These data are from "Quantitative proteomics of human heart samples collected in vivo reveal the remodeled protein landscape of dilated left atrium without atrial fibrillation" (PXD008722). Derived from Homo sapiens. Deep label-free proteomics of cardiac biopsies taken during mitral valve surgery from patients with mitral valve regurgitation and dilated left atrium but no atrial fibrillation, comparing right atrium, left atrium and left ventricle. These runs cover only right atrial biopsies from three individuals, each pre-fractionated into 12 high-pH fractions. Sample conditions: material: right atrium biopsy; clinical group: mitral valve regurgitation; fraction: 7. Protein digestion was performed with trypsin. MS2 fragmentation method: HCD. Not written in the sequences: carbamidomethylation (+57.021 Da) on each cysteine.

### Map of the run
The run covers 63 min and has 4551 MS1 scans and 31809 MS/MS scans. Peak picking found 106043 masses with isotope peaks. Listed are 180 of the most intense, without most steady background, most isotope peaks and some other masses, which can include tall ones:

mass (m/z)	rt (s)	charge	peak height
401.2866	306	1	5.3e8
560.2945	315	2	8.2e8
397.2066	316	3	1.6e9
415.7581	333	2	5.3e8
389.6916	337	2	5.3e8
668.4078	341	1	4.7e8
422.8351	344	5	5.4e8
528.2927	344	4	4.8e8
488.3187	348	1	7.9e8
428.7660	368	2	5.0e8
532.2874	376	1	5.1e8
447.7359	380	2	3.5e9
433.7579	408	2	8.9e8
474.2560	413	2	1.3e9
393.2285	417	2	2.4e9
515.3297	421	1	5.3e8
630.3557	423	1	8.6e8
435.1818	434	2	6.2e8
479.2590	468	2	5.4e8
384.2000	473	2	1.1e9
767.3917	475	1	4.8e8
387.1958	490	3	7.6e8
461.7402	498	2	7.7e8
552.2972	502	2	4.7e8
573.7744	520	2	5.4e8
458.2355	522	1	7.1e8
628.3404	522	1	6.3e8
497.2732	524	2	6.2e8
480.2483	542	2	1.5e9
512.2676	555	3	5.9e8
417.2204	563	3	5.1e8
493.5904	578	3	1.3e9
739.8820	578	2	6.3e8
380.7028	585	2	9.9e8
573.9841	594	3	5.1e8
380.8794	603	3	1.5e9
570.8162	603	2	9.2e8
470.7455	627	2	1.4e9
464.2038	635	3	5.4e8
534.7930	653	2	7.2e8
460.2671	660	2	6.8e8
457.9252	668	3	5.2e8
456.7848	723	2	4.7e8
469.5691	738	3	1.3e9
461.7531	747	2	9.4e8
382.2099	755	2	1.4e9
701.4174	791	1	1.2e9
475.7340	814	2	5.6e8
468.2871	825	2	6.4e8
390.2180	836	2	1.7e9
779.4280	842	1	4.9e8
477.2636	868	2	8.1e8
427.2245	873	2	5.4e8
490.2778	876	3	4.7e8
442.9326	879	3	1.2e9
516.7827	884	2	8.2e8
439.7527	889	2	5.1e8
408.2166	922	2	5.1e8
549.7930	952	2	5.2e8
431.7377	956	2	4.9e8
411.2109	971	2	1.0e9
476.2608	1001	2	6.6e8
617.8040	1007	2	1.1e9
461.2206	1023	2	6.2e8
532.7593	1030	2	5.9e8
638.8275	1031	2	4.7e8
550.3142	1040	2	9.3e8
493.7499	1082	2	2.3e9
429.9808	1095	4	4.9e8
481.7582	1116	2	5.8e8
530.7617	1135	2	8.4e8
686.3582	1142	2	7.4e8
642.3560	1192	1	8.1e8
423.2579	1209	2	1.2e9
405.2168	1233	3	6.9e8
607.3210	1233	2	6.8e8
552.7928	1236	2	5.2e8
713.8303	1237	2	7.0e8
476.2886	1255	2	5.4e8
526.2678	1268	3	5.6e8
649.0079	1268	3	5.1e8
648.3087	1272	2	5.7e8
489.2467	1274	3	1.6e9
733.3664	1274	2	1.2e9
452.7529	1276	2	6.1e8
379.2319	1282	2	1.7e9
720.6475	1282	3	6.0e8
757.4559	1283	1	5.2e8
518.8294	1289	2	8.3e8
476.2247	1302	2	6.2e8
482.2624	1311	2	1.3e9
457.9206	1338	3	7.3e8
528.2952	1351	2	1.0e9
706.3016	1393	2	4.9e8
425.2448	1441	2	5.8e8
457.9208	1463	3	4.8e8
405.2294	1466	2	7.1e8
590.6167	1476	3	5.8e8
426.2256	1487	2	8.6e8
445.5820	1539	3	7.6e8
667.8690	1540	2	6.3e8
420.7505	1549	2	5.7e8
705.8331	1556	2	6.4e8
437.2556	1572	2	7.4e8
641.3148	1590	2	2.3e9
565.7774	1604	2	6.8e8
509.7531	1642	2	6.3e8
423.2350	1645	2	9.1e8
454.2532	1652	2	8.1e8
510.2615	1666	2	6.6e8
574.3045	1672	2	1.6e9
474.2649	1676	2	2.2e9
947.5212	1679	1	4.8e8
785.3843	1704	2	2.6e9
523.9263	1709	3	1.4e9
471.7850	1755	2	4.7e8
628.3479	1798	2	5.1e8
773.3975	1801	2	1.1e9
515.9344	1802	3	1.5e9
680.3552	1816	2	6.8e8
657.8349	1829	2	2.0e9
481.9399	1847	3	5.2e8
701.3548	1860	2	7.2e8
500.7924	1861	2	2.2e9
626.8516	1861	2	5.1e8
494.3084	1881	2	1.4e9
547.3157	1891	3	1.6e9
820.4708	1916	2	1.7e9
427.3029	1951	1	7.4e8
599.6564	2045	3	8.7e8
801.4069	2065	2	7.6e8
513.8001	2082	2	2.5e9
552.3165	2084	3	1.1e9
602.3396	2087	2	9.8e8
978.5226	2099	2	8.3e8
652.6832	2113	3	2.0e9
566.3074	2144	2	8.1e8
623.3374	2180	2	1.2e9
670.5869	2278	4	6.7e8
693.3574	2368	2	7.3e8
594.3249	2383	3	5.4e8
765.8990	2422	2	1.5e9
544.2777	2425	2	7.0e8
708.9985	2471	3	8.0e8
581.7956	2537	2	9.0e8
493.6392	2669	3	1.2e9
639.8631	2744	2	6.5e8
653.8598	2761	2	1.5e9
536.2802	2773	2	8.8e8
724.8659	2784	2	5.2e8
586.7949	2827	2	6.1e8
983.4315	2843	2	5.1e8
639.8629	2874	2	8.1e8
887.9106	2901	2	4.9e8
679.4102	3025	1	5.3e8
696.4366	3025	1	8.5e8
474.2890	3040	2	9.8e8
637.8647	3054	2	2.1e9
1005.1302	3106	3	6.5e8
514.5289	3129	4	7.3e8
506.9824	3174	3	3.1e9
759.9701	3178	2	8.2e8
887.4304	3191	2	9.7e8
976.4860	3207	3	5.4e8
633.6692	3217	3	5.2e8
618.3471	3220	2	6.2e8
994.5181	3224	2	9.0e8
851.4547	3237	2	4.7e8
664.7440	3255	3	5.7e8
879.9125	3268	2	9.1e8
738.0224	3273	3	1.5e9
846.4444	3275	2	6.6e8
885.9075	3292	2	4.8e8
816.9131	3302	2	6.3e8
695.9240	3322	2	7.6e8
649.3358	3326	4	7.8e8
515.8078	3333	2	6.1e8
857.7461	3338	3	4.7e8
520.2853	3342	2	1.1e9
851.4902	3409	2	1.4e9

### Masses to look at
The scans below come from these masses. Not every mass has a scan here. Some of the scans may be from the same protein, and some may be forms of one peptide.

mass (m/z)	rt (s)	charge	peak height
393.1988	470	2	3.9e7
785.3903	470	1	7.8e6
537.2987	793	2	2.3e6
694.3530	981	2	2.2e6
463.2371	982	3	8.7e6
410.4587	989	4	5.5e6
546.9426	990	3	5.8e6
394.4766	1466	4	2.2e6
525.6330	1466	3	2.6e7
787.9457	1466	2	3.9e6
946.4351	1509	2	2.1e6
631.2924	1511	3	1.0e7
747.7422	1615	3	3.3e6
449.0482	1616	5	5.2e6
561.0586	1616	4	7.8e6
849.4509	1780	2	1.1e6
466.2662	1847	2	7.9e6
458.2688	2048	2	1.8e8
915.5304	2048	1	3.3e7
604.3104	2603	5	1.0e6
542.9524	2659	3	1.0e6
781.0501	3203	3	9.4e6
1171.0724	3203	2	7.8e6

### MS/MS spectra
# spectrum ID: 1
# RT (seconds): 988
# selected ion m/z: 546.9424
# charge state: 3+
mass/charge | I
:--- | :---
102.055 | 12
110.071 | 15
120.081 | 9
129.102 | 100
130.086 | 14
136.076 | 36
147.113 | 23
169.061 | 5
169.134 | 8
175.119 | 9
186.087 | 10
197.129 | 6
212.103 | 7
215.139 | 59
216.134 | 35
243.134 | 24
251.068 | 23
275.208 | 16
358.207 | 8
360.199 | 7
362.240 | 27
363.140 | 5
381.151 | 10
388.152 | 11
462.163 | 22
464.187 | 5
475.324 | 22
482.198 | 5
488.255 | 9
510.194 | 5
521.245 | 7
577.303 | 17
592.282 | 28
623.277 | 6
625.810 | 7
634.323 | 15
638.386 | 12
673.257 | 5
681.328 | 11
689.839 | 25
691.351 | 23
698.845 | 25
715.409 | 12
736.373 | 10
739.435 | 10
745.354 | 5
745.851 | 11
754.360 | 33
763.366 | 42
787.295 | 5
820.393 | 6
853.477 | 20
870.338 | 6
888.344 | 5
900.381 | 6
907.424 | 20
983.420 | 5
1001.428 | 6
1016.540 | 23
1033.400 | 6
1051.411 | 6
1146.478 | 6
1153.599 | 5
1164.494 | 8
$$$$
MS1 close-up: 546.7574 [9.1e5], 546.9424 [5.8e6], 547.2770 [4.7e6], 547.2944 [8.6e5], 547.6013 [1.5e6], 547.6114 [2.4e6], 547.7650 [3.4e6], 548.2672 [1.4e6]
Proposed peptide: LEENHYNTYISKK
ID confidence: 0.99
From: Fibroblast growth factor 1 (FGF1, P05230)
Assignments:
| m/z | ion |
|---|---|
| 129.102 | y1-H2O |
| 215.139 | a2 |
| 763.366 | y12++ |
| 136.076 | immonium Y |
| 216.134 | internal SK |
| 754.360 | y12-H2O++ |
| 362.240 | y3 |
| 689.839 | y11-H2O++ |
| 698.845 | y11++ |
| 243.134 | b2 |
| 147.113 | y1 |
| 1016.540 | y8 |
| 475.324 | y4 |
| 853.477 | y7 |
| 577.303 | y9++ |
| 275.208 | y2 |
| 110.071 | immonium H |
| 634.323 | y10++ |
| 130.086 | y1-NH3 |
| 102.055 | immonium E |
| 638.386 | y5 |
| 739.435 | y6 |
| 381.151 | internal ENH |
| 1164.494 | b9 |
| 625.810 | y10-NH3++ |
| 1146.478 | b9-H2O |
| 623.277 | b5 |
| 1001.428 | b8 |
| 900.381 | b7 |
| 363.140 | internal ENH-H2O |
| 1153.599 | y9 |
| 510.194 | internal EENH |
| 983.420 | b8-H2O |

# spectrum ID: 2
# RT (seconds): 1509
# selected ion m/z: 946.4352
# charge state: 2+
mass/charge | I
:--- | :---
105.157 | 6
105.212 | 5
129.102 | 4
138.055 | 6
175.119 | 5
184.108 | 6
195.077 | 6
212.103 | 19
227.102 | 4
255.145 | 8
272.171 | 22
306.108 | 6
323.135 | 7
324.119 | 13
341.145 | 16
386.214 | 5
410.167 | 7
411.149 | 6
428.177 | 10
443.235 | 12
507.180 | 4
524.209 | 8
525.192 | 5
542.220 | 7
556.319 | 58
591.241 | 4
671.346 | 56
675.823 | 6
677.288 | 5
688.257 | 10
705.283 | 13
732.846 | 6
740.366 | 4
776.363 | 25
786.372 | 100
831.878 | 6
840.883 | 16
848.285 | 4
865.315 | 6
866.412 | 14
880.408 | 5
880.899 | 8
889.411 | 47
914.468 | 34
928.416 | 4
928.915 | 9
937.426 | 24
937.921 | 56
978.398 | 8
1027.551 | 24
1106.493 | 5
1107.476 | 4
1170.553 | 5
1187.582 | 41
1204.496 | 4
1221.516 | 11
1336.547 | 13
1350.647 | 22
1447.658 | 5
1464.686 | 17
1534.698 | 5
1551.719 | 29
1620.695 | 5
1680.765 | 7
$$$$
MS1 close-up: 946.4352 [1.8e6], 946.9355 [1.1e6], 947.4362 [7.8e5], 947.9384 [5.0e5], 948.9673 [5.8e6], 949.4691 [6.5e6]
Proposed peptide: NPESNYCLKN(deam)DLGNPR
ID confidence: 0.99
From: All-trans-retinol dehydrogenase [NAD(+)] ADH1B (ADH1B, P00325) (or a close relative)
Assignments:
| m/z | ion |
|---|---|
| 786.372 | y7 |
| 556.319 | y5 |
| 937.921 | p-NH3++ |
| 671.346 | y6 |
| 889.411 | y15++ |
| 1187.582 | y10 |
| 914.468 | y8 |
| 1551.719 | y13 |
| 776.363 | y13++ |
| 937.426 | p-H2O++ |
| 1027.551 | y9 |
| 272.171 | y2 |
| 1350.647 | y11 |
| 212.103 | b2 |
| 1464.686 | y12 |
| 341.145 | b3 |
| 840.883 | y14++ |
| 705.283 | b6 |
| 1336.547 | b11 |
| 324.119 | b3-NH3 |
| 443.235 | y4 |
| 1221.516 | b10 |
| 428.177 | b4 |
| 688.257 | b6-NH3 |
| 255.145 | y2-NH3 |
| 978.398 | b8 |
| 880.899 | y15-NH3++ |
| 524.209 | b5-H2O |
| 323.135 | b3-H2O |
| 410.167 | b4-H2O |
| 542.220 | b5 |
| 1680.765 | y14 |
| 195.077 | b2-NH3 |
| 675.823 | y11++ |
| 732.846 | y12++ |
| 865.315 | b7 |
| 411.149 | b4-NH3 |
| 831.878 | y14-H2O++ |
| 184.108 | a2 |
| 175.119 | y1 |
| 1106.493 | b9 |
| 1534.698 | y13-NH3 |
| 880.408 | y15-H2O++ |
| 1447.658 | y12-NH3 |
| 677.288 | a6 |
| 525.192 | b5-NH3 |
| 386.214 | y3 |
| 1170.553 | y10-NH3 |
| 1620.695 | b14 |
| 848.285 | b7-NH3 |
| 591.241 | internal PESNY |
| 1204.496 | b10-NH3 |
| 227.102 | internal PE |

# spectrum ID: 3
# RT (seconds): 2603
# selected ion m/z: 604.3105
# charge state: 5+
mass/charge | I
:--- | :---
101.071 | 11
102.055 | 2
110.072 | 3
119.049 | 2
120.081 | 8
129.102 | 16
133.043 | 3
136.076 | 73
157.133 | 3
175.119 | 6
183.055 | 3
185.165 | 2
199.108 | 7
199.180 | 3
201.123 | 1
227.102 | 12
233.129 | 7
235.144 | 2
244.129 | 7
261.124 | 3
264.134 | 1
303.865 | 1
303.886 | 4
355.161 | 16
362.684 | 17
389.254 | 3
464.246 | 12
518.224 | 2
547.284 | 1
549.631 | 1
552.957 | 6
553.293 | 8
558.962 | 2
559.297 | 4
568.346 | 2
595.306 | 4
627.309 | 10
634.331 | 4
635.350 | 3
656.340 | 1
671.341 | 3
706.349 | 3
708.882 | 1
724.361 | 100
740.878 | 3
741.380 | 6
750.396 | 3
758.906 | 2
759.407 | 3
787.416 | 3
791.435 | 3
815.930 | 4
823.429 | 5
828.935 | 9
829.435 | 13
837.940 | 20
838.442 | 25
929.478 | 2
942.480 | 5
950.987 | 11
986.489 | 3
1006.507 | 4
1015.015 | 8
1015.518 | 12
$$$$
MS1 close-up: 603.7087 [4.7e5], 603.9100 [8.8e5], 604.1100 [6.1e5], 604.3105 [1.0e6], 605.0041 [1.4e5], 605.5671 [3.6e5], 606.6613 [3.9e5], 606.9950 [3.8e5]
Proposed peptide: KFIWTNHKFNVTGTPEQYVPYSTTR with an M+3 precursor
ID confidence: 0.90
From: NADH dehydrogenase [ubiquinone] 1 alpha subcomplex subunit 12 (NDUFA12, Q9UI09)
Assignments:
| m/z | ion |
|---|---|
| 724.361 | y6 |
| 136.076 | immonium Y |
| 838.442 | b14++ isotope |
| 837.940 | b14++ |
| 362.684 | y6++ |
| 355.161 | internal PEQ |
| 829.435 | b14-H2O++ isotope |
| 1015.518 | b17++ isotope |
| 227.102 | internal PE |
| 464.246 | y4 |
| 950.987 | b16++ |
| 101.071 | immonium Q |
| 627.309 | y5 |
| 828.935 | b14-H2O++ |
| 1015.015 | b17++ |
| 120.081 | immonium F |
| 233.129 | internal PY-CO |
| 199.108 | internal TP |
| 175.119 | y1 |
| 823.429 | y7 |
| 942.480 | b16-NH3++ |
| 559.297 | b14+++ isotope |
| 634.331 | b16+++ |
| 1006.507 | b17-NH3++ |
| 787.416 | b13++ |
| 986.489 | y8 |
| 706.349 | y6-H2O |
| 750.396 | b12-NH3++ |
| 759.407 | b12++ isotope |
| 389.254 | b3 |
| 110.072 | immonium H |
| 261.124 | internal PY |
| 758.906 | b12++ |
| 518.224 | internal PEQY |
| 102.055 | immonium E |
| 558.962 | b14+++ |
| 201.123 | internal VT |

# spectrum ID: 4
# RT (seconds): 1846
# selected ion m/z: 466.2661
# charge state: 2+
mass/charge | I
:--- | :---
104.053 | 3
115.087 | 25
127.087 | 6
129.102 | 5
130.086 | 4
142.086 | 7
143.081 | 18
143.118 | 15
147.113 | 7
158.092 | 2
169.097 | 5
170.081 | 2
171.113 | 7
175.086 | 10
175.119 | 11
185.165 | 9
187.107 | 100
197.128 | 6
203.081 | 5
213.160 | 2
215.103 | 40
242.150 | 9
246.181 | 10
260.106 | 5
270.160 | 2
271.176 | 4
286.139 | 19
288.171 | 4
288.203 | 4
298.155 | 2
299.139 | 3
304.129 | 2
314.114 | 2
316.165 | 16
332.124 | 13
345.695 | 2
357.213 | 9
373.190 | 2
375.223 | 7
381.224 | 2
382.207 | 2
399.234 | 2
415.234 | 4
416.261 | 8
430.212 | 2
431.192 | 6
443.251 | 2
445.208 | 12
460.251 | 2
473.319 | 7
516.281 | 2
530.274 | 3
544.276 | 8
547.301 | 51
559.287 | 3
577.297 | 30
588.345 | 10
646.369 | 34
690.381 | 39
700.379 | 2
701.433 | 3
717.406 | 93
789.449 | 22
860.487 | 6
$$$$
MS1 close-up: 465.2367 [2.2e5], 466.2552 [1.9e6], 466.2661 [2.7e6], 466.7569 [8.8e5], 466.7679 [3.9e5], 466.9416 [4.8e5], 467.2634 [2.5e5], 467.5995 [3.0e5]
Proposed peptide: AAVLW(ox)EVK
ID confidence: 0.90
From: All-trans-retinol dehydrogenase [NAD(+)] ADH1B (ADH1B, P00325)
Assignments:
| m/z | ion |
|---|---|
| 690.381 | y5 |
| 577.297 | y4 |
| 115.087 | a2 |
| 789.449 | y6 |
| 143.081 | b2 |
| 445.208 | internal LW(ox)E |
| 246.181 | y2 |
| 242.150 | b3 |
| 357.213 | y3-H2O |
| 544.276 | internal VLW(ox)E |
| 375.223 | y3 |
| 147.113 | y1 |
| 431.192 | internal W(ox)EV |
| 860.487 | y7 |
| 129.102 | y1-H2O |
| 130.086 | y1-NH3 |
| 415.234 | internal VLW(ox) |
| 559.287 | y4-H2O |
| 345.695 | y5++ |

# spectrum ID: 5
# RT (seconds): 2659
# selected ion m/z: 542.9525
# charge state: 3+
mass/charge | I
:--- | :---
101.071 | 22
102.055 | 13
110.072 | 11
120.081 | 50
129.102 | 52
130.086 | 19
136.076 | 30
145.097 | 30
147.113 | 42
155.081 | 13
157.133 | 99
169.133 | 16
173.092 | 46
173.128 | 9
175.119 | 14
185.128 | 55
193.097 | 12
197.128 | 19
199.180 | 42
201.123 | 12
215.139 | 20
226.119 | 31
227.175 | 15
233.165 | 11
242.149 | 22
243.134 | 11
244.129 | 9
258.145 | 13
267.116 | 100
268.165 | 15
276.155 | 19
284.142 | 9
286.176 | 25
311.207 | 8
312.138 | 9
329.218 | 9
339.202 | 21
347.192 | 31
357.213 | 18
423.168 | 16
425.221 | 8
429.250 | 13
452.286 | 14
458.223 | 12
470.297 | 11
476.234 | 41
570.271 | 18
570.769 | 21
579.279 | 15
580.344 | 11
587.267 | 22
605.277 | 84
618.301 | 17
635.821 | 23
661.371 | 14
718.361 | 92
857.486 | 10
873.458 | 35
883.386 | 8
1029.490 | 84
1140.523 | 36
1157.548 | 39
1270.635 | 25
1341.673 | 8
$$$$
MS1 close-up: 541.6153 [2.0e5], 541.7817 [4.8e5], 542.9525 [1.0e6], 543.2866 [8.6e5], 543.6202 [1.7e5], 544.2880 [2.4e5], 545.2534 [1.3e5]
Proposed peptide: ALTAEVYFLQCRR
ID confidence: 0.90
From: E3 ubiquitin-protein ligase DZIP3 (DZIP3, Q86Y13)
Assignments:
| m/z | ion |
|---|---|
| 157.133 | a2 |
| 718.361 | b12-NH3++ |
| 185.128 | b2 |
| 120.081 | immonium F |
| 136.076 | immonium Y |
| 286.176 | b3 |
| 1270.635 | y9 |
| 635.821 | y9++ |
| 101.071 | immonium Q |
| 339.202 | b4-H2O |
| 357.213 | b4 |
| 268.165 | b3-H2O |
| 175.119 | y1 |
| 102.055 | immonium E |
| 329.218 | a4 |
| 1341.673 | y10 |

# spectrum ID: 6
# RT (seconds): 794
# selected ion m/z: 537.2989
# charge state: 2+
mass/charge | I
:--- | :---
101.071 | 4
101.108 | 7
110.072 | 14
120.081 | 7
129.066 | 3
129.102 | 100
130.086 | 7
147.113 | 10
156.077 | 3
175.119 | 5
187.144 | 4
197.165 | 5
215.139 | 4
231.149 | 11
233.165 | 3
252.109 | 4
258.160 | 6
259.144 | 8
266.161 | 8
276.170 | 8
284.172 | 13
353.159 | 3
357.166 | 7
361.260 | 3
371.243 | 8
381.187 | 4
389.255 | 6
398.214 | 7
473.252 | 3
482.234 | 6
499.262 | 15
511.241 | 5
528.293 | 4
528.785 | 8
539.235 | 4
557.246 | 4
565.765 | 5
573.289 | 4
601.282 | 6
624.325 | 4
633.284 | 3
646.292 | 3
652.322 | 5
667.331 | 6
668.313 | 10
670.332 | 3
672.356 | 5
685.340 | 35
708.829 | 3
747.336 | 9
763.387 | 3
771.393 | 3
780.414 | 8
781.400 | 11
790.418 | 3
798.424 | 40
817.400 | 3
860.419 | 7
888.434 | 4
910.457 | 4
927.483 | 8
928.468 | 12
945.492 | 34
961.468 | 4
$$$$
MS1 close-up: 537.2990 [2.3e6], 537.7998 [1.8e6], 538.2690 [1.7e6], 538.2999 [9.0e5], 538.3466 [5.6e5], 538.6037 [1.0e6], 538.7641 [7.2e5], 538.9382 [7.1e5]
Proposed peptide: KFIWTNHK
ID confidence: 0.99
From: NADH dehydrogenase [ubiquinone] 1 alpha subcomplex subunit 12 (NDUFA12, Q9UI09)
Assignments:
| m/z | ion |
|---|---|
| 129.102 | y1-H2O |
| 798.424 | y6 |
| 685.340 | y5 |
| 945.492 | y7 |
| 499.262 | y4 |
| 110.072 | immonium H |
| 284.172 | y2 |
| 928.468 | y7-NH3 |
| 781.400 | y6-NH3 |
| 147.113 | y1 |
| 668.313 | y5-NH3 |
| 259.144 | b2-NH3 |
| 371.243 | b3-H2O |
| 276.170 | b2 |
| 528.785 | p-NH3++ |
| 780.414 | y6-H2O |
| 266.161 | y2-H2O |
| 927.483 | b7 |
| 120.081 | immonium F |
| 130.086 | y1-NH3 |
| 101.108 | a1 |
| 398.214 | y3 |
| 258.160 | b2-H2O |
| 482.234 | y4-NH3 |
| 667.331 | y5-H2O |
| 389.255 | b3 |
| 539.235 | internal WTNH |
| 910.457 | b7-NH3 |
| 252.109 | internal NH |
| 528.293 | p-H2O++ |
| 381.187 | y3-NH3 |
| 353.159 | internal TNH |
| 790.418 | b6 |
| 473.252 | y7++ |
| 361.260 | a3 |

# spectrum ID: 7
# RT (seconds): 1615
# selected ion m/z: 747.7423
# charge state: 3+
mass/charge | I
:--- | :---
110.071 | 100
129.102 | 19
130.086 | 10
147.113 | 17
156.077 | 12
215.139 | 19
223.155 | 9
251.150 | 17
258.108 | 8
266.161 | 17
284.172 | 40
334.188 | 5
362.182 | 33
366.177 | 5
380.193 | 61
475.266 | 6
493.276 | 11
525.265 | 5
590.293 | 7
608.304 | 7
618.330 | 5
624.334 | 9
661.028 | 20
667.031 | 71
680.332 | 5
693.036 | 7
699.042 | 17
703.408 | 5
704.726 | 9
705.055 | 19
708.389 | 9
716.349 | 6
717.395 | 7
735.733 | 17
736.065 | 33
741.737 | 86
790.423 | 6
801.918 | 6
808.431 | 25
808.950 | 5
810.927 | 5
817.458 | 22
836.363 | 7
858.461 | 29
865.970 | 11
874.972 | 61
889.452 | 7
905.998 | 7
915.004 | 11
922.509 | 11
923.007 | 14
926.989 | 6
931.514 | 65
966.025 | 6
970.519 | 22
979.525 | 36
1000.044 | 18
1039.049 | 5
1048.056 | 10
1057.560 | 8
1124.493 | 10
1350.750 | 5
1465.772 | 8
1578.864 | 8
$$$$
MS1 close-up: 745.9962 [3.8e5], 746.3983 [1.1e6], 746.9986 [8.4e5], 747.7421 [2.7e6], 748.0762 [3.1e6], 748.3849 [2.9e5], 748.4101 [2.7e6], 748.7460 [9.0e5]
Proposed peptide: ELHLDNNKLTRVPGGLAEHK
ID confidence: 0.90
From: Decorin (DCN, P07585)
Assignments:
| m/z | ion |
|---|---|
| 110.071 | immonium H |
| 741.737 | p-H2O+++ |
| 667.031 | y18+++ |
| 931.514 | y17++ |
| 874.972 | y16++ |
| 380.193 | b3 |
| 284.172 | y2 |
| 979.525 | b18++ |
| 362.182 | b3-H2O |
| 808.431 | y8 |
| 817.458 | y15++ |
| 970.519 | b18-H2O++ |
| 705.055 | y19+++ isotope |
| 129.102 | y1-H2O |
| 215.139 | a2 |
| 1000.044 | y18++ |
| 266.161 | y2-H2O |
| 251.150 | internal LH |
| 147.113 | y1 |
| 923.007 | y17-NH3++ |
| 915.004 | b17++ |
| 865.970 | y16-H2O++ |
| 493.276 | b4 |
| 922.509 | y17-H2O++ |
| 130.086 | y1-NH3 |
| 1048.056 | b19++ |
| 704.726 | y19+++ |
| 708.389 | b12-H2O++ |
| 223.155 | internal LH-CO |
| 717.395 | b12++ |
| 608.304 | b5 |
| 590.293 | b5-H2O |
| 905.998 | b17-H2O++ |
| 475.266 | b4-H2O |
| 790.423 | y8-H2O |
| 366.177 | internal HLD |
| 1039.049 | b19-H2O++ |
| 808.950 | y15-NH3++ |
| 525.265 | internal PGGLAE |

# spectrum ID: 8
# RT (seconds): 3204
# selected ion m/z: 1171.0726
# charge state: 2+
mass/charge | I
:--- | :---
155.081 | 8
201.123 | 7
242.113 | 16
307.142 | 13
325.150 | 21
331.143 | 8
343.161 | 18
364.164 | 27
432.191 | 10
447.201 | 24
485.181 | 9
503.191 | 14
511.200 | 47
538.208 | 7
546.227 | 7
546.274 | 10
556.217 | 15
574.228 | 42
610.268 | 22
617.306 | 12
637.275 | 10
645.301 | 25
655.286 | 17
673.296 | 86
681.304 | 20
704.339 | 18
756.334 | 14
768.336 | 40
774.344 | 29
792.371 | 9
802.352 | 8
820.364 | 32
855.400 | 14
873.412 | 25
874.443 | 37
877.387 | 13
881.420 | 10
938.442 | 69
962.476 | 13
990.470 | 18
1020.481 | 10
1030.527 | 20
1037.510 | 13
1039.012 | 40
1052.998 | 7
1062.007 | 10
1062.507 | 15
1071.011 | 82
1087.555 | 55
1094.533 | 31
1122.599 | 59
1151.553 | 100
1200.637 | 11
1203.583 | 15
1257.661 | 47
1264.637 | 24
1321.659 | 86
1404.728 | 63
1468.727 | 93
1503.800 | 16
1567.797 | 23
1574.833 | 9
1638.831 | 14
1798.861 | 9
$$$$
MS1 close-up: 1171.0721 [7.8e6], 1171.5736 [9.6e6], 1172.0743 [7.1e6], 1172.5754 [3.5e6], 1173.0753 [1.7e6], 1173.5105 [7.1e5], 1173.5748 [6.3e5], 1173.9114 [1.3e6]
Proposed peptide: VTPGSTCAVFGLGGVGLSAVM(ox)GCK
ID confidence: 0.99
From: All-trans-retinol dehydrogenase [NAD(+)] ADH1B (ADH1B, P00325) (or a close relative)
Assignments:
| m/z | ion |
|---|---|
| 1151.553 | y12 |
| 1468.727 | y15 |
| 1321.659 | y14 |
| 1071.011 | y22++ |
| 938.442 | y9 |
| 1404.728 | y15-CH4SO |
| 1087.555 | y12-CH4SO |
| 1257.661 | y14-CH4SO |
| 511.200 | y4 |
| 574.228 | internal PGSTCA |
| 1039.012 | y22-CH4SO++ |
| 768.336 | y7 |
| 874.443 | y9-CH4SO |
| 1094.533 | y11 |
| 774.344 | b8 |
| 364.164 | y3 |
| 873.412 | b9 |
| 1264.637 | y13 |
| 447.201 | y4-CH4SO |
| 1567.797 | y16 |
| 610.268 | y5 |
| 1030.527 | y11-CH4SO |
| 681.304 | y6 |
| 343.161 | internal TPGS |
| 704.339 | y7-CH4SO |
| 242.113 | internal PGS |
| 1503.800 | y16-CH4SO |
| 1062.507 | y22-NH3++ |
| 503.191 | internal PGSTC |
| 756.334 | b8-H2O |
| 855.400 | b9-H2O |
| 1638.831 | y17 |
| 307.142 | y2 |
| 1037.510 | y10 |
| 617.306 | y6-CH4SO |
| 1200.637 | y13-CH4SO |
| 432.191 | internal TCAV |
| 1020.481 | b10 |
| 1062.007 | y22-H2O++ |
| 881.420 | y8 |
| 1798.861 | y18 |
| 1574.833 | y17-CH4SO |
| 331.143 | internal CAV |
| 155.081 | internal PG |
| 201.123 | b2 |

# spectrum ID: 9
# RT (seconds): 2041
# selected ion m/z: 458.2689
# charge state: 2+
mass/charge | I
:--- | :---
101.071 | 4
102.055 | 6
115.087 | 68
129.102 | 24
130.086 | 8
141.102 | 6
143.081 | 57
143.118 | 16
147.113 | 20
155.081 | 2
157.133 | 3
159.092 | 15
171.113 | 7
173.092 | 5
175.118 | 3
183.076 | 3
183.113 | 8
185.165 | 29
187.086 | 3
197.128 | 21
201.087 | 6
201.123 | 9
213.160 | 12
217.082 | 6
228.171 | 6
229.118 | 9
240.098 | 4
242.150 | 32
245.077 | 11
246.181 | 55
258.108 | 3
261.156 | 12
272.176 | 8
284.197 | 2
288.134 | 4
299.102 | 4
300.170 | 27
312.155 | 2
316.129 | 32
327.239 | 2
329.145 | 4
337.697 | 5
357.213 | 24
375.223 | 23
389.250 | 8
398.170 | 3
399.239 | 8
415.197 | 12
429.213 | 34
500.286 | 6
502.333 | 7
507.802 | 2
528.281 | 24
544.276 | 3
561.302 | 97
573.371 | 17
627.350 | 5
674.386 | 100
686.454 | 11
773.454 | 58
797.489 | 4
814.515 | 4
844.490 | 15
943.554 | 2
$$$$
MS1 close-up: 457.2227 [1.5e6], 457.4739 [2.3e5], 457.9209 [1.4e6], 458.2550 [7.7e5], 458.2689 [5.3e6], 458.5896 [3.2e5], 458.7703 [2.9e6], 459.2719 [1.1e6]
Compared with scan 4, this peptide measures about 15.99 Da lighter. Shared peaks include scan 4's b2, b3, y1, y2 and y3. Moved by the same mass, divided by the ion's charge: that scan's y4 to 561.302, y5 to 674.386, y5++ to 337.697, y6 to 773.454, y7 to 844.490.
Proposed peptide: AAVLWEVK
ID confidence: 0.99
From: All-trans-retinol dehydrogenase [NAD(+)] ADH1B (ADH1B, P00325)
Assignments:
| m/z | ion |
|---|---|
| 674.386 | y5 |
| 561.302 | y4 |
| 115.087 | a2 |
| 773.454 | y6 |
| 143.081 | b2 |
| 246.181 | y2 |
| 429.213 | internal LWE |
| 242.150 | b3 |
| 316.129 | internal WE |
| 185.165 | internal VL-CO |
| 300.170 | internal LW |
| 528.281 | internal VLWE |
| 357.213 | y3-H2O |
| 129.102 | y1-H2O |
| 375.223 | y3 |
| 147.113 | y1 |
| 143.118 | internal AV-CO |
| 844.490 | y7 |
| 159.092 | immonium W |
| 415.197 | internal WEV |
| 213.160 | internal VL |
| 229.118 | internal EV |
| 201.123 | internal EV-CO |
| 130.086 | y1-NH3 |
| 272.176 | internal LW-CO |
| 399.239 | internal VLW |
| 171.113 | internal AV |
| 102.055 | immonium E |
| 228.171 | y2-H2O |
| 337.697 | y5++ |
| 288.134 | internal WE-CO |
| 544.276 | y4-NH3 |
| 284.197 | internal AVL |

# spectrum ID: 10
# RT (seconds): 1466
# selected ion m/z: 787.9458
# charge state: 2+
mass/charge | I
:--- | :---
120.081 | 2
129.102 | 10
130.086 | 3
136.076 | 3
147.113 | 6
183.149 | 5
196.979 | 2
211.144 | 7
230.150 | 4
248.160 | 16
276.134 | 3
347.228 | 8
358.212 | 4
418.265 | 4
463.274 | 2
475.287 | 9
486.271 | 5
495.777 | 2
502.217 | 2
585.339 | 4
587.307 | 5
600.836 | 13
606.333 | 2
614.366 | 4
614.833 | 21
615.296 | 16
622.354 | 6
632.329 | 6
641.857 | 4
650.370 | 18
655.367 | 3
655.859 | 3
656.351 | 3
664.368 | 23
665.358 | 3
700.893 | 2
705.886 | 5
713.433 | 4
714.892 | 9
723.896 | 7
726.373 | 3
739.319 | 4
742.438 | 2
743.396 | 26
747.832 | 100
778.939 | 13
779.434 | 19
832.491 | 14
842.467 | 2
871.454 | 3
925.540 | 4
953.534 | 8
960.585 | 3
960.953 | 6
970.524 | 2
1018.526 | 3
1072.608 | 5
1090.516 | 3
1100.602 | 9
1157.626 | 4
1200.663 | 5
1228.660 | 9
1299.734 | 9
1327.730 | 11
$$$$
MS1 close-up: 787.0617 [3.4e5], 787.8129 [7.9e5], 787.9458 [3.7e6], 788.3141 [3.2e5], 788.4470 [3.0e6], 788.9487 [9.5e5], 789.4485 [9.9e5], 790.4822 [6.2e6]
Proposed peptide: RGQCIKPLFGAVTK
ID confidence: 0.99
From: Fibrillin-1 (FBN1, P35555)
Assignments:
| m/z | ion |
|---|---|
| 743.396 | b6 |
| 664.368 | b12++ |
| 614.833 | b11++ |
| 779.434 | p-NH3++ |
| 248.160 | y2 |
| 832.491 | y8 |
| 778.939 | p-H2O++ |
| 1327.730 | b12 |
| 129.102 | y1-H2O |
| 1299.734 | a12 |
| 475.287 | y5 |
| 1100.602 | b9 |
| 714.892 | b13++ |
| 1228.660 | b11 |
| 953.534 | b8 |
| 347.228 | y3 |
| 211.144 | internal PL |
| 147.113 | y1 |
| 622.354 | y6 |
| 183.149 | internal PL-CO |
| 486.271 | internal PLFGA |
| 705.886 | b13-H2O++ |
| 1200.663 | a11 |
| 1072.608 | a9 |
| 925.540 | a8 |
| 1157.626 | b10 |
| 585.339 | internal PLFGAV |
| 418.265 | y4 |
| 230.150 | y2-H2O |
| 358.212 | internal PLF |
| 726.373 | b6-NH3 |
| 276.134 | internal FGA |
| 130.086 | y1-NH3 |
| 655.367 | b12-H2O++ |
| 655.859 | b12-NH3++ |
| 960.585 | y9 |
| 700.893 | y13-H2O++ |
| 120.081 | immonium F |
| 502.217 | b4 |

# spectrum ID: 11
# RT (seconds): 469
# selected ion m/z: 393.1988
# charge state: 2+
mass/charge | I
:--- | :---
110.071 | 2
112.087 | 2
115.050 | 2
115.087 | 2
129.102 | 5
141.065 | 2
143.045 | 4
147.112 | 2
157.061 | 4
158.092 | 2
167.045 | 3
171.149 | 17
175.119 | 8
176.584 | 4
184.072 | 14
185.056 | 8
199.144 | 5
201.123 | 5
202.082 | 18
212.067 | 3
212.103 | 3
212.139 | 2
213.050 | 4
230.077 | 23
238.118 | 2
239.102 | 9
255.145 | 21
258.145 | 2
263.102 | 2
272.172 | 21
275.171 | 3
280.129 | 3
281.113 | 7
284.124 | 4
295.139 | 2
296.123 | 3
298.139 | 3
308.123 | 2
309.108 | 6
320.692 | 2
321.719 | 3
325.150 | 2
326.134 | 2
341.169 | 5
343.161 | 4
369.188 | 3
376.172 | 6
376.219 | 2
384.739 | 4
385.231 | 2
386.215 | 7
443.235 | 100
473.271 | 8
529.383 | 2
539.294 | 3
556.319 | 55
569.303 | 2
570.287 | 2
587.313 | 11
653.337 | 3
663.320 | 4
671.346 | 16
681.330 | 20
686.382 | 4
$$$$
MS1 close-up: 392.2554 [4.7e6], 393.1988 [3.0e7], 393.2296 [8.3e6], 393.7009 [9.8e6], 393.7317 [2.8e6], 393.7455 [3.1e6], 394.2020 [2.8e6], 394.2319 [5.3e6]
Compared with scan 2, this peptide measures about 1106.47 Da lighter. Shared peaks include scan 2's y1, y2, y3, y4, y5 and y6. Moved by the same mass: that scan's b11 to 230.077 (b2 here).
Proposed peptide: NDLGNPR
ID confidence: 0.99
From: All-trans-retinol dehydrogenase [NAD(+)] ADH1B (ADH1B, P00325) (or a close relative)
Assignments:
| m/z | ion |
|---|---|
| 443.235 | y4 |
| 556.319 | y5 |
| 230.077 | b2 |
| 272.172 | y2 |
| 255.145 | y2-NH3 |
| 202.082 | a2 |
| 671.346 | y6 |
| 175.119 | y1 |
| 386.215 | y3 |
| 343.161 | b3 |
| 213.050 | b2-NH3 |
| 369.188 | y3-NH3 |
| 212.067 | b2-H2O |
| 653.337 | y6-H2O |
| 212.103 | internal NP |
| 539.294 | y5-NH3 |
| 158.092 | y1-NH3 |
| 326.134 | b3-NH3 |
| 112.087 | immonium R-NH3 |
| 325.150 | b3-H2O |
Probable co-eluting peptide: VVNPTQK (2+), giving y1 147.112, b2 199.144, y2 275.171, y3 376.219, y4 473.271, y5 587.313, y6 686.382

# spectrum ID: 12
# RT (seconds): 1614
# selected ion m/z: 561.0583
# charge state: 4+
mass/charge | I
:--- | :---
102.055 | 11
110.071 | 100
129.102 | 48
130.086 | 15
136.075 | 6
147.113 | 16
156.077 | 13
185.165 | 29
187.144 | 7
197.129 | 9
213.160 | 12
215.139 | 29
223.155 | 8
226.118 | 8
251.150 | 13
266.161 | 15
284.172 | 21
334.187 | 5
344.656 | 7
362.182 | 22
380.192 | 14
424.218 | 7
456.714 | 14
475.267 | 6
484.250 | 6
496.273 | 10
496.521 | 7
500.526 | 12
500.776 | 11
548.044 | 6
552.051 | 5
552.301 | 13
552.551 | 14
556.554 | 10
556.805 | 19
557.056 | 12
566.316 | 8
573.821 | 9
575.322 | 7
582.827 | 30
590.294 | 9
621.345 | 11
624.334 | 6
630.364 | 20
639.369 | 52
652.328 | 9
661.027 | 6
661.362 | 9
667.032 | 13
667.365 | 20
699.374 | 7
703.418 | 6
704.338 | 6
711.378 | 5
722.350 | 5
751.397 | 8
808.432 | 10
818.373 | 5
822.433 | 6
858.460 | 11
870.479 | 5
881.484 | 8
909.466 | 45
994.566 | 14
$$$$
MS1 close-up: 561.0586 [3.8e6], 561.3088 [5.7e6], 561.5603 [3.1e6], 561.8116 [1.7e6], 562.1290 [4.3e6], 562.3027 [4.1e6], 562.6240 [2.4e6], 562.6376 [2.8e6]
Same neutral mass as scan 7, in a different charge state and at about the same time. The peaks in common include scan 7's b3, y1, y2, y8 and y18+++.
Proposed peptide: ELHLDNNKLTRVPGGLAEHK
ID confidence: 0.99
From: Decorin (DCN, P07585)
Assignments:
| m/z | ion |
|---|---|
| 110.071 | immonium H |
| 639.369 | y12++ |
| 129.102 | y1-H2O |
| 582.827 | y11++ |
| 215.139 | a2 |
| 362.182 | b3-H2O |
| 284.172 | y2 |
| 630.364 | y12-H2O++ |
| 667.365 | y18+++ isotope |
| 556.805 | p-NH3++++ |
| 147.113 | y1 |
| 130.086 | y1-NH3 |
| 266.161 | y2-H2O |
| 380.192 | b3 |
| 667.032 | y18+++ |
| 251.150 | internal LH |
| 557.056 | p-NH3++++ isotope |
| 500.526 | y18++++ |
| 621.345 | y17+++ |
| 500.776 | y18++++ isotope |
| 102.055 | a1 |
| 808.432 | y8 |
| 556.554 | p-H2O++++ |
| 590.294 | b5-H2O |
| 573.821 | y11-H2O++ |
| 197.129 | internal VP |
| 223.155 | internal LH-CO |
| 703.418 | y13++ |
| 484.250 | y4 |
| 475.267 | b4-H2O |
| 704.338 | b6-H2O |
| 870.479 | b16-H2O++ |
| 711.378 | y7 |
| 818.373 | b7-H2O |
| 722.350 | b6 |

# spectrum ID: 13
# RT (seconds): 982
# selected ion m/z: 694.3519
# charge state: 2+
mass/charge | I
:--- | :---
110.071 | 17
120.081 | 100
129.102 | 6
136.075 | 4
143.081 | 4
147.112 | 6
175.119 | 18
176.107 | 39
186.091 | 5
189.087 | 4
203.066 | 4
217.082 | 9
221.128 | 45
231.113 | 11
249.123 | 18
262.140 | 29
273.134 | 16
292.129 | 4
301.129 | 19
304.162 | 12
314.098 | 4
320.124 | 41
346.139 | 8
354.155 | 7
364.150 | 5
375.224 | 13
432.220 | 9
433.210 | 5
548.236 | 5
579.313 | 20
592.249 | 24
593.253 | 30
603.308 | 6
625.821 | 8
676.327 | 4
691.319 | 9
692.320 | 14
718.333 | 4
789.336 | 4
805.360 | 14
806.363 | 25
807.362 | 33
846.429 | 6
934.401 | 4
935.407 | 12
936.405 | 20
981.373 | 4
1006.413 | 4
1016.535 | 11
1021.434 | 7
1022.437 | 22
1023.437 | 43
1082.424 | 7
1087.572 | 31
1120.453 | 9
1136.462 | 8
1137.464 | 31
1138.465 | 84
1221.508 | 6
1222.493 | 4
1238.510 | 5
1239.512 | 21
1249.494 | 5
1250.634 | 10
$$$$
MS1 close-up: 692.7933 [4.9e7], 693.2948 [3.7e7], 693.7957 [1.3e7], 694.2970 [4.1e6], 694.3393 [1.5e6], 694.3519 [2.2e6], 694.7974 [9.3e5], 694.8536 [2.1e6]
Proposed peptide: HYAGLKDVAEER
ID confidence: 0.99
From: Spectrin beta chain, erythrocytic (SPTB, P11277)
Assignments:
| m/z | ion |
|---|---|
| 1087.572 | y10 |
| 301.129 | b2 |
| 175.119 | y1 |
| 110.071 | immonium H |
| 273.134 | a2 |
| 304.162 | y2 |
| 1016.535 | y9 |
| 1250.634 | y11 |
| 625.821 | y11++ |
| 354.155 | b3-H2O |
| 603.308 | y5 |
| 846.429 | y7 |
| 718.333 | y6 |
| 136.075 | immonium Y |

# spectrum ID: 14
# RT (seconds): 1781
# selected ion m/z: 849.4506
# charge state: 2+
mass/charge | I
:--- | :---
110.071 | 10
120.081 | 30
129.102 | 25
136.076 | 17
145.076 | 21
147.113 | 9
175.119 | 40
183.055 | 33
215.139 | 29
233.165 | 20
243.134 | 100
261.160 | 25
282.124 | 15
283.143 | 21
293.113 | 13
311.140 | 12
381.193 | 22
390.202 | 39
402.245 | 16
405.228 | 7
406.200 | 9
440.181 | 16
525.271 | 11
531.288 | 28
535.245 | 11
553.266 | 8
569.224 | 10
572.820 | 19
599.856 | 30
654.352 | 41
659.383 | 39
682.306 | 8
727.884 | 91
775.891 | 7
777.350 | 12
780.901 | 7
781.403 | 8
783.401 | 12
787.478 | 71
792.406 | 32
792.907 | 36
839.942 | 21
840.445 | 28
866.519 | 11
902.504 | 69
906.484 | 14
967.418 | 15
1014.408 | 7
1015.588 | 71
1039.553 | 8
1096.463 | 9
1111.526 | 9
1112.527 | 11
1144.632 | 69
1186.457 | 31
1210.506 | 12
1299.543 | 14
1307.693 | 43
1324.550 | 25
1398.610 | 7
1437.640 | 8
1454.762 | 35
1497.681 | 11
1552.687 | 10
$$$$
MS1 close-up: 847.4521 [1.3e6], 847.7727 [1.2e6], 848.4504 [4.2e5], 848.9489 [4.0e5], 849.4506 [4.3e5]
Proposed peptide: IEFYELDKKENIR with an M+1 precursor
ID confidence: 0.99
From: Phosphomannomutase 2 (PMM2, O15305)
Assignments:
| m/z | ion |
|---|---|
| 243.134 | b2 |
| 727.884 | y11++ |
| 787.478 | y6 |
| 1015.588 | y8 |
| 902.504 | y7 |
| 1144.632 | y9 |
| 1307.693 | y10 |
| 654.352 | y10++ |
| 175.119 | y1 |
| 659.383 | y5 |
| 390.202 | b3 |
| 792.907 | y12++ isotope |
| 1454.762 | y11 |
| 792.406 | y12++ |
| 120.081 | immonium F |
| 215.139 | a2 |
| 840.445 | p-H2O++ isotope |
| 531.288 | y4 |
| 283.143 | internal FY-CO |
| 839.942 | p-H2O++ |
| 572.820 | y9++ |
| 136.076 | immonium Y |
| 440.181 | internal EFY |
| 402.245 | y3 |
| 293.113 | internal YE |
| 783.401 | y12-H2O++ |
| 311.140 | internal FY |
| 525.271 | a4 |
| 569.224 | internal EFYE |
| 406.200 | internal YEL |
| 553.266 | b4 |
| 682.306 | b5 |

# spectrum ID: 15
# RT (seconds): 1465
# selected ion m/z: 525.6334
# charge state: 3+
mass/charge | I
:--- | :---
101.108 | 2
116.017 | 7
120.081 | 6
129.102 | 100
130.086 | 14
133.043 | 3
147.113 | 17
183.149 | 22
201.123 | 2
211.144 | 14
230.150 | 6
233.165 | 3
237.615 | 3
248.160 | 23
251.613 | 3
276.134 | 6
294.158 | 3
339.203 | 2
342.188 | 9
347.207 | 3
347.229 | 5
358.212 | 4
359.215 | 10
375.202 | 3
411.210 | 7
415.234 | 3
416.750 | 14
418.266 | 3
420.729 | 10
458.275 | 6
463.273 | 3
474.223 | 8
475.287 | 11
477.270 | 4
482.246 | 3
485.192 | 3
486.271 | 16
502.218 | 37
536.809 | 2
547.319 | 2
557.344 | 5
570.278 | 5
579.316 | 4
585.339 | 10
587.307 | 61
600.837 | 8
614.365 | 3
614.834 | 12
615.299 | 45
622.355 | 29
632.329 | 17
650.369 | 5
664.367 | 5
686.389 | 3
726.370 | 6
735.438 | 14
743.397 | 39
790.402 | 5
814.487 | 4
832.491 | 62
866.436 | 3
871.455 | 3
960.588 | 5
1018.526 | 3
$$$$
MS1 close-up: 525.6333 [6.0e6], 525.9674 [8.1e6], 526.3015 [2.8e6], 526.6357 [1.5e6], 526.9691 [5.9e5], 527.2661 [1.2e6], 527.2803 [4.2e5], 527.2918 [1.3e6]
The same neutral mass as scan 10, in a different charge state and at about the same time. Recurring here: that scan's y1, y2, y3, y4, y5, y6, y8 and y9.
Proposed peptide: RGQCIKPLFGAVTK
ID confidence: 0.99
From: Fibrillin-1 (FBN1, P35555)
Assignments:
| m/z | ion |
|---|---|
| 129.102 | y1-H2O |
| 832.491 | y8 |
| 587.307 | a5 |
| 615.299 | b5 |
| 743.397 | b6 |
| 502.218 | b4 |
| 622.355 | y6 |
| 248.160 | y2 |
| 183.149 | internal PL-CO |
| 147.113 | y1 |
| 486.271 | internal PLFGA |
| 416.750 | y8++ |
| 211.144 | internal PL |
| 735.438 | y7 |
| 130.086 | y1-NH3 |
| 614.834 | b11++ |
| 475.287 | y5 |
| 585.339 | internal PLFGAV |
| 420.729 | b7++ |
| 359.215 | y7-H2O++ |
| 342.188 | b3 |
| 474.223 | a4 |
| 120.081 | immonium F |
| 726.370 | b6-NH3 |
| 230.150 | y2-H2O |
| 276.134 | internal FGA |
| 960.588 | y9 |
| 664.367 | b12++ |
| 347.229 | y3 |
| 477.270 | b8++ |
| 814.487 | y8-H2O |
| 358.212 | internal PLF |
| 579.316 | b10++ |
| 415.234 | internal PLFG |
| 251.613 | b4++ |
| 375.202 | internal FGAV |
| 133.043 | immonium C(cam) |
| 485.192 | b4-NH3 |
| 418.266 | y4 |
| 201.123 | y4-NH3++ |
| 101.108 | immonium K |

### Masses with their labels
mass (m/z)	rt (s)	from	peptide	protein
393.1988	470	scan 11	NDLGNPR	ADH1B (or a close relative)
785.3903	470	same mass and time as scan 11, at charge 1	NDLGNPR	ADH1B (or a close relative)
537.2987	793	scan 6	KFIWTNHK	NDUFA12
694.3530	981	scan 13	HYAGLKDVAEER	SPTB
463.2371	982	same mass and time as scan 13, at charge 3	HYAGLKDVAEER	SPTB
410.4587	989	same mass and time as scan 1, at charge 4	LEENHYNTYISKK	FGF1
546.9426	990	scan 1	LEENHYNTYISKK	FGF1
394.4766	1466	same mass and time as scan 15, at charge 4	RGQCIKPLFGAVTK	FBN1
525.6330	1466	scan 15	RGQCIKPLFGAVTK	FBN1
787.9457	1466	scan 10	RGQCIKPLFGAVTK	FBN1
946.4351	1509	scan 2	NPESNYCLKN(deam)DLGNPR	ADH1B (or a close relative)
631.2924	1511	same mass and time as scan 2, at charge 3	NPESNYCLKN(deam)DLGNPR	ADH1B (or a close relative)
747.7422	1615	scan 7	ELHLDNNKLTRVPGGLAEHK	DCN
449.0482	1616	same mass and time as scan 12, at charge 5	ELHLDNNKLTRVPGGLAEHK	DCN
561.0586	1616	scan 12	ELHLDNNKLTRVPGGLAEHK	DCN
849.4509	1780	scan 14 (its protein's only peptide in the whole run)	IEFYELDKKENIR with an M+1 precursor	PMM2 (rests on one peptide)
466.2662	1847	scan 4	AAVLW(ox)EVK	ADH1B
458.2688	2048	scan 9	AAVLWEVK	ADH1B
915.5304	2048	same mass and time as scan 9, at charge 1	AAVLWEVK	ADH1B
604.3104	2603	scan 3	KFIWTNHKFNVTGTPEQYVPYSTTR with an M+3 precursor	NDUFA12
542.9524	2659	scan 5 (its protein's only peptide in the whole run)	ALTAEVYFLQCRR	DZIP3 (rests on one peptide)
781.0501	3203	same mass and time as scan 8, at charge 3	VTPGSTCAVFGLGGVGLSAVM(ox)GCK	ADH1B (or a close relative)
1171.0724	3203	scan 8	VTPGSTCAVFGLGGVGLSAVM(ox)GCK	ADH1B (or a close relative)

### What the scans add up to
- Scans 2, 4, 8, 9 and 11: 4 peptides of All-trans-retinol dehydrogenase [NAD(+)] ADH1B (ADH1B, P00325). These scans cover residues 12-19, 106-121 and 190-213 of its 375 residues. 3 of the peptides could also come from a close relative.
- Scans 3 and 6: 2 peptides of NADH dehydrogenase [ubiquinone] 1 alpha subcomplex subunit 12 (NDUFA12, Q9UI09). These scans cover residues 107-131 of its 145 residues.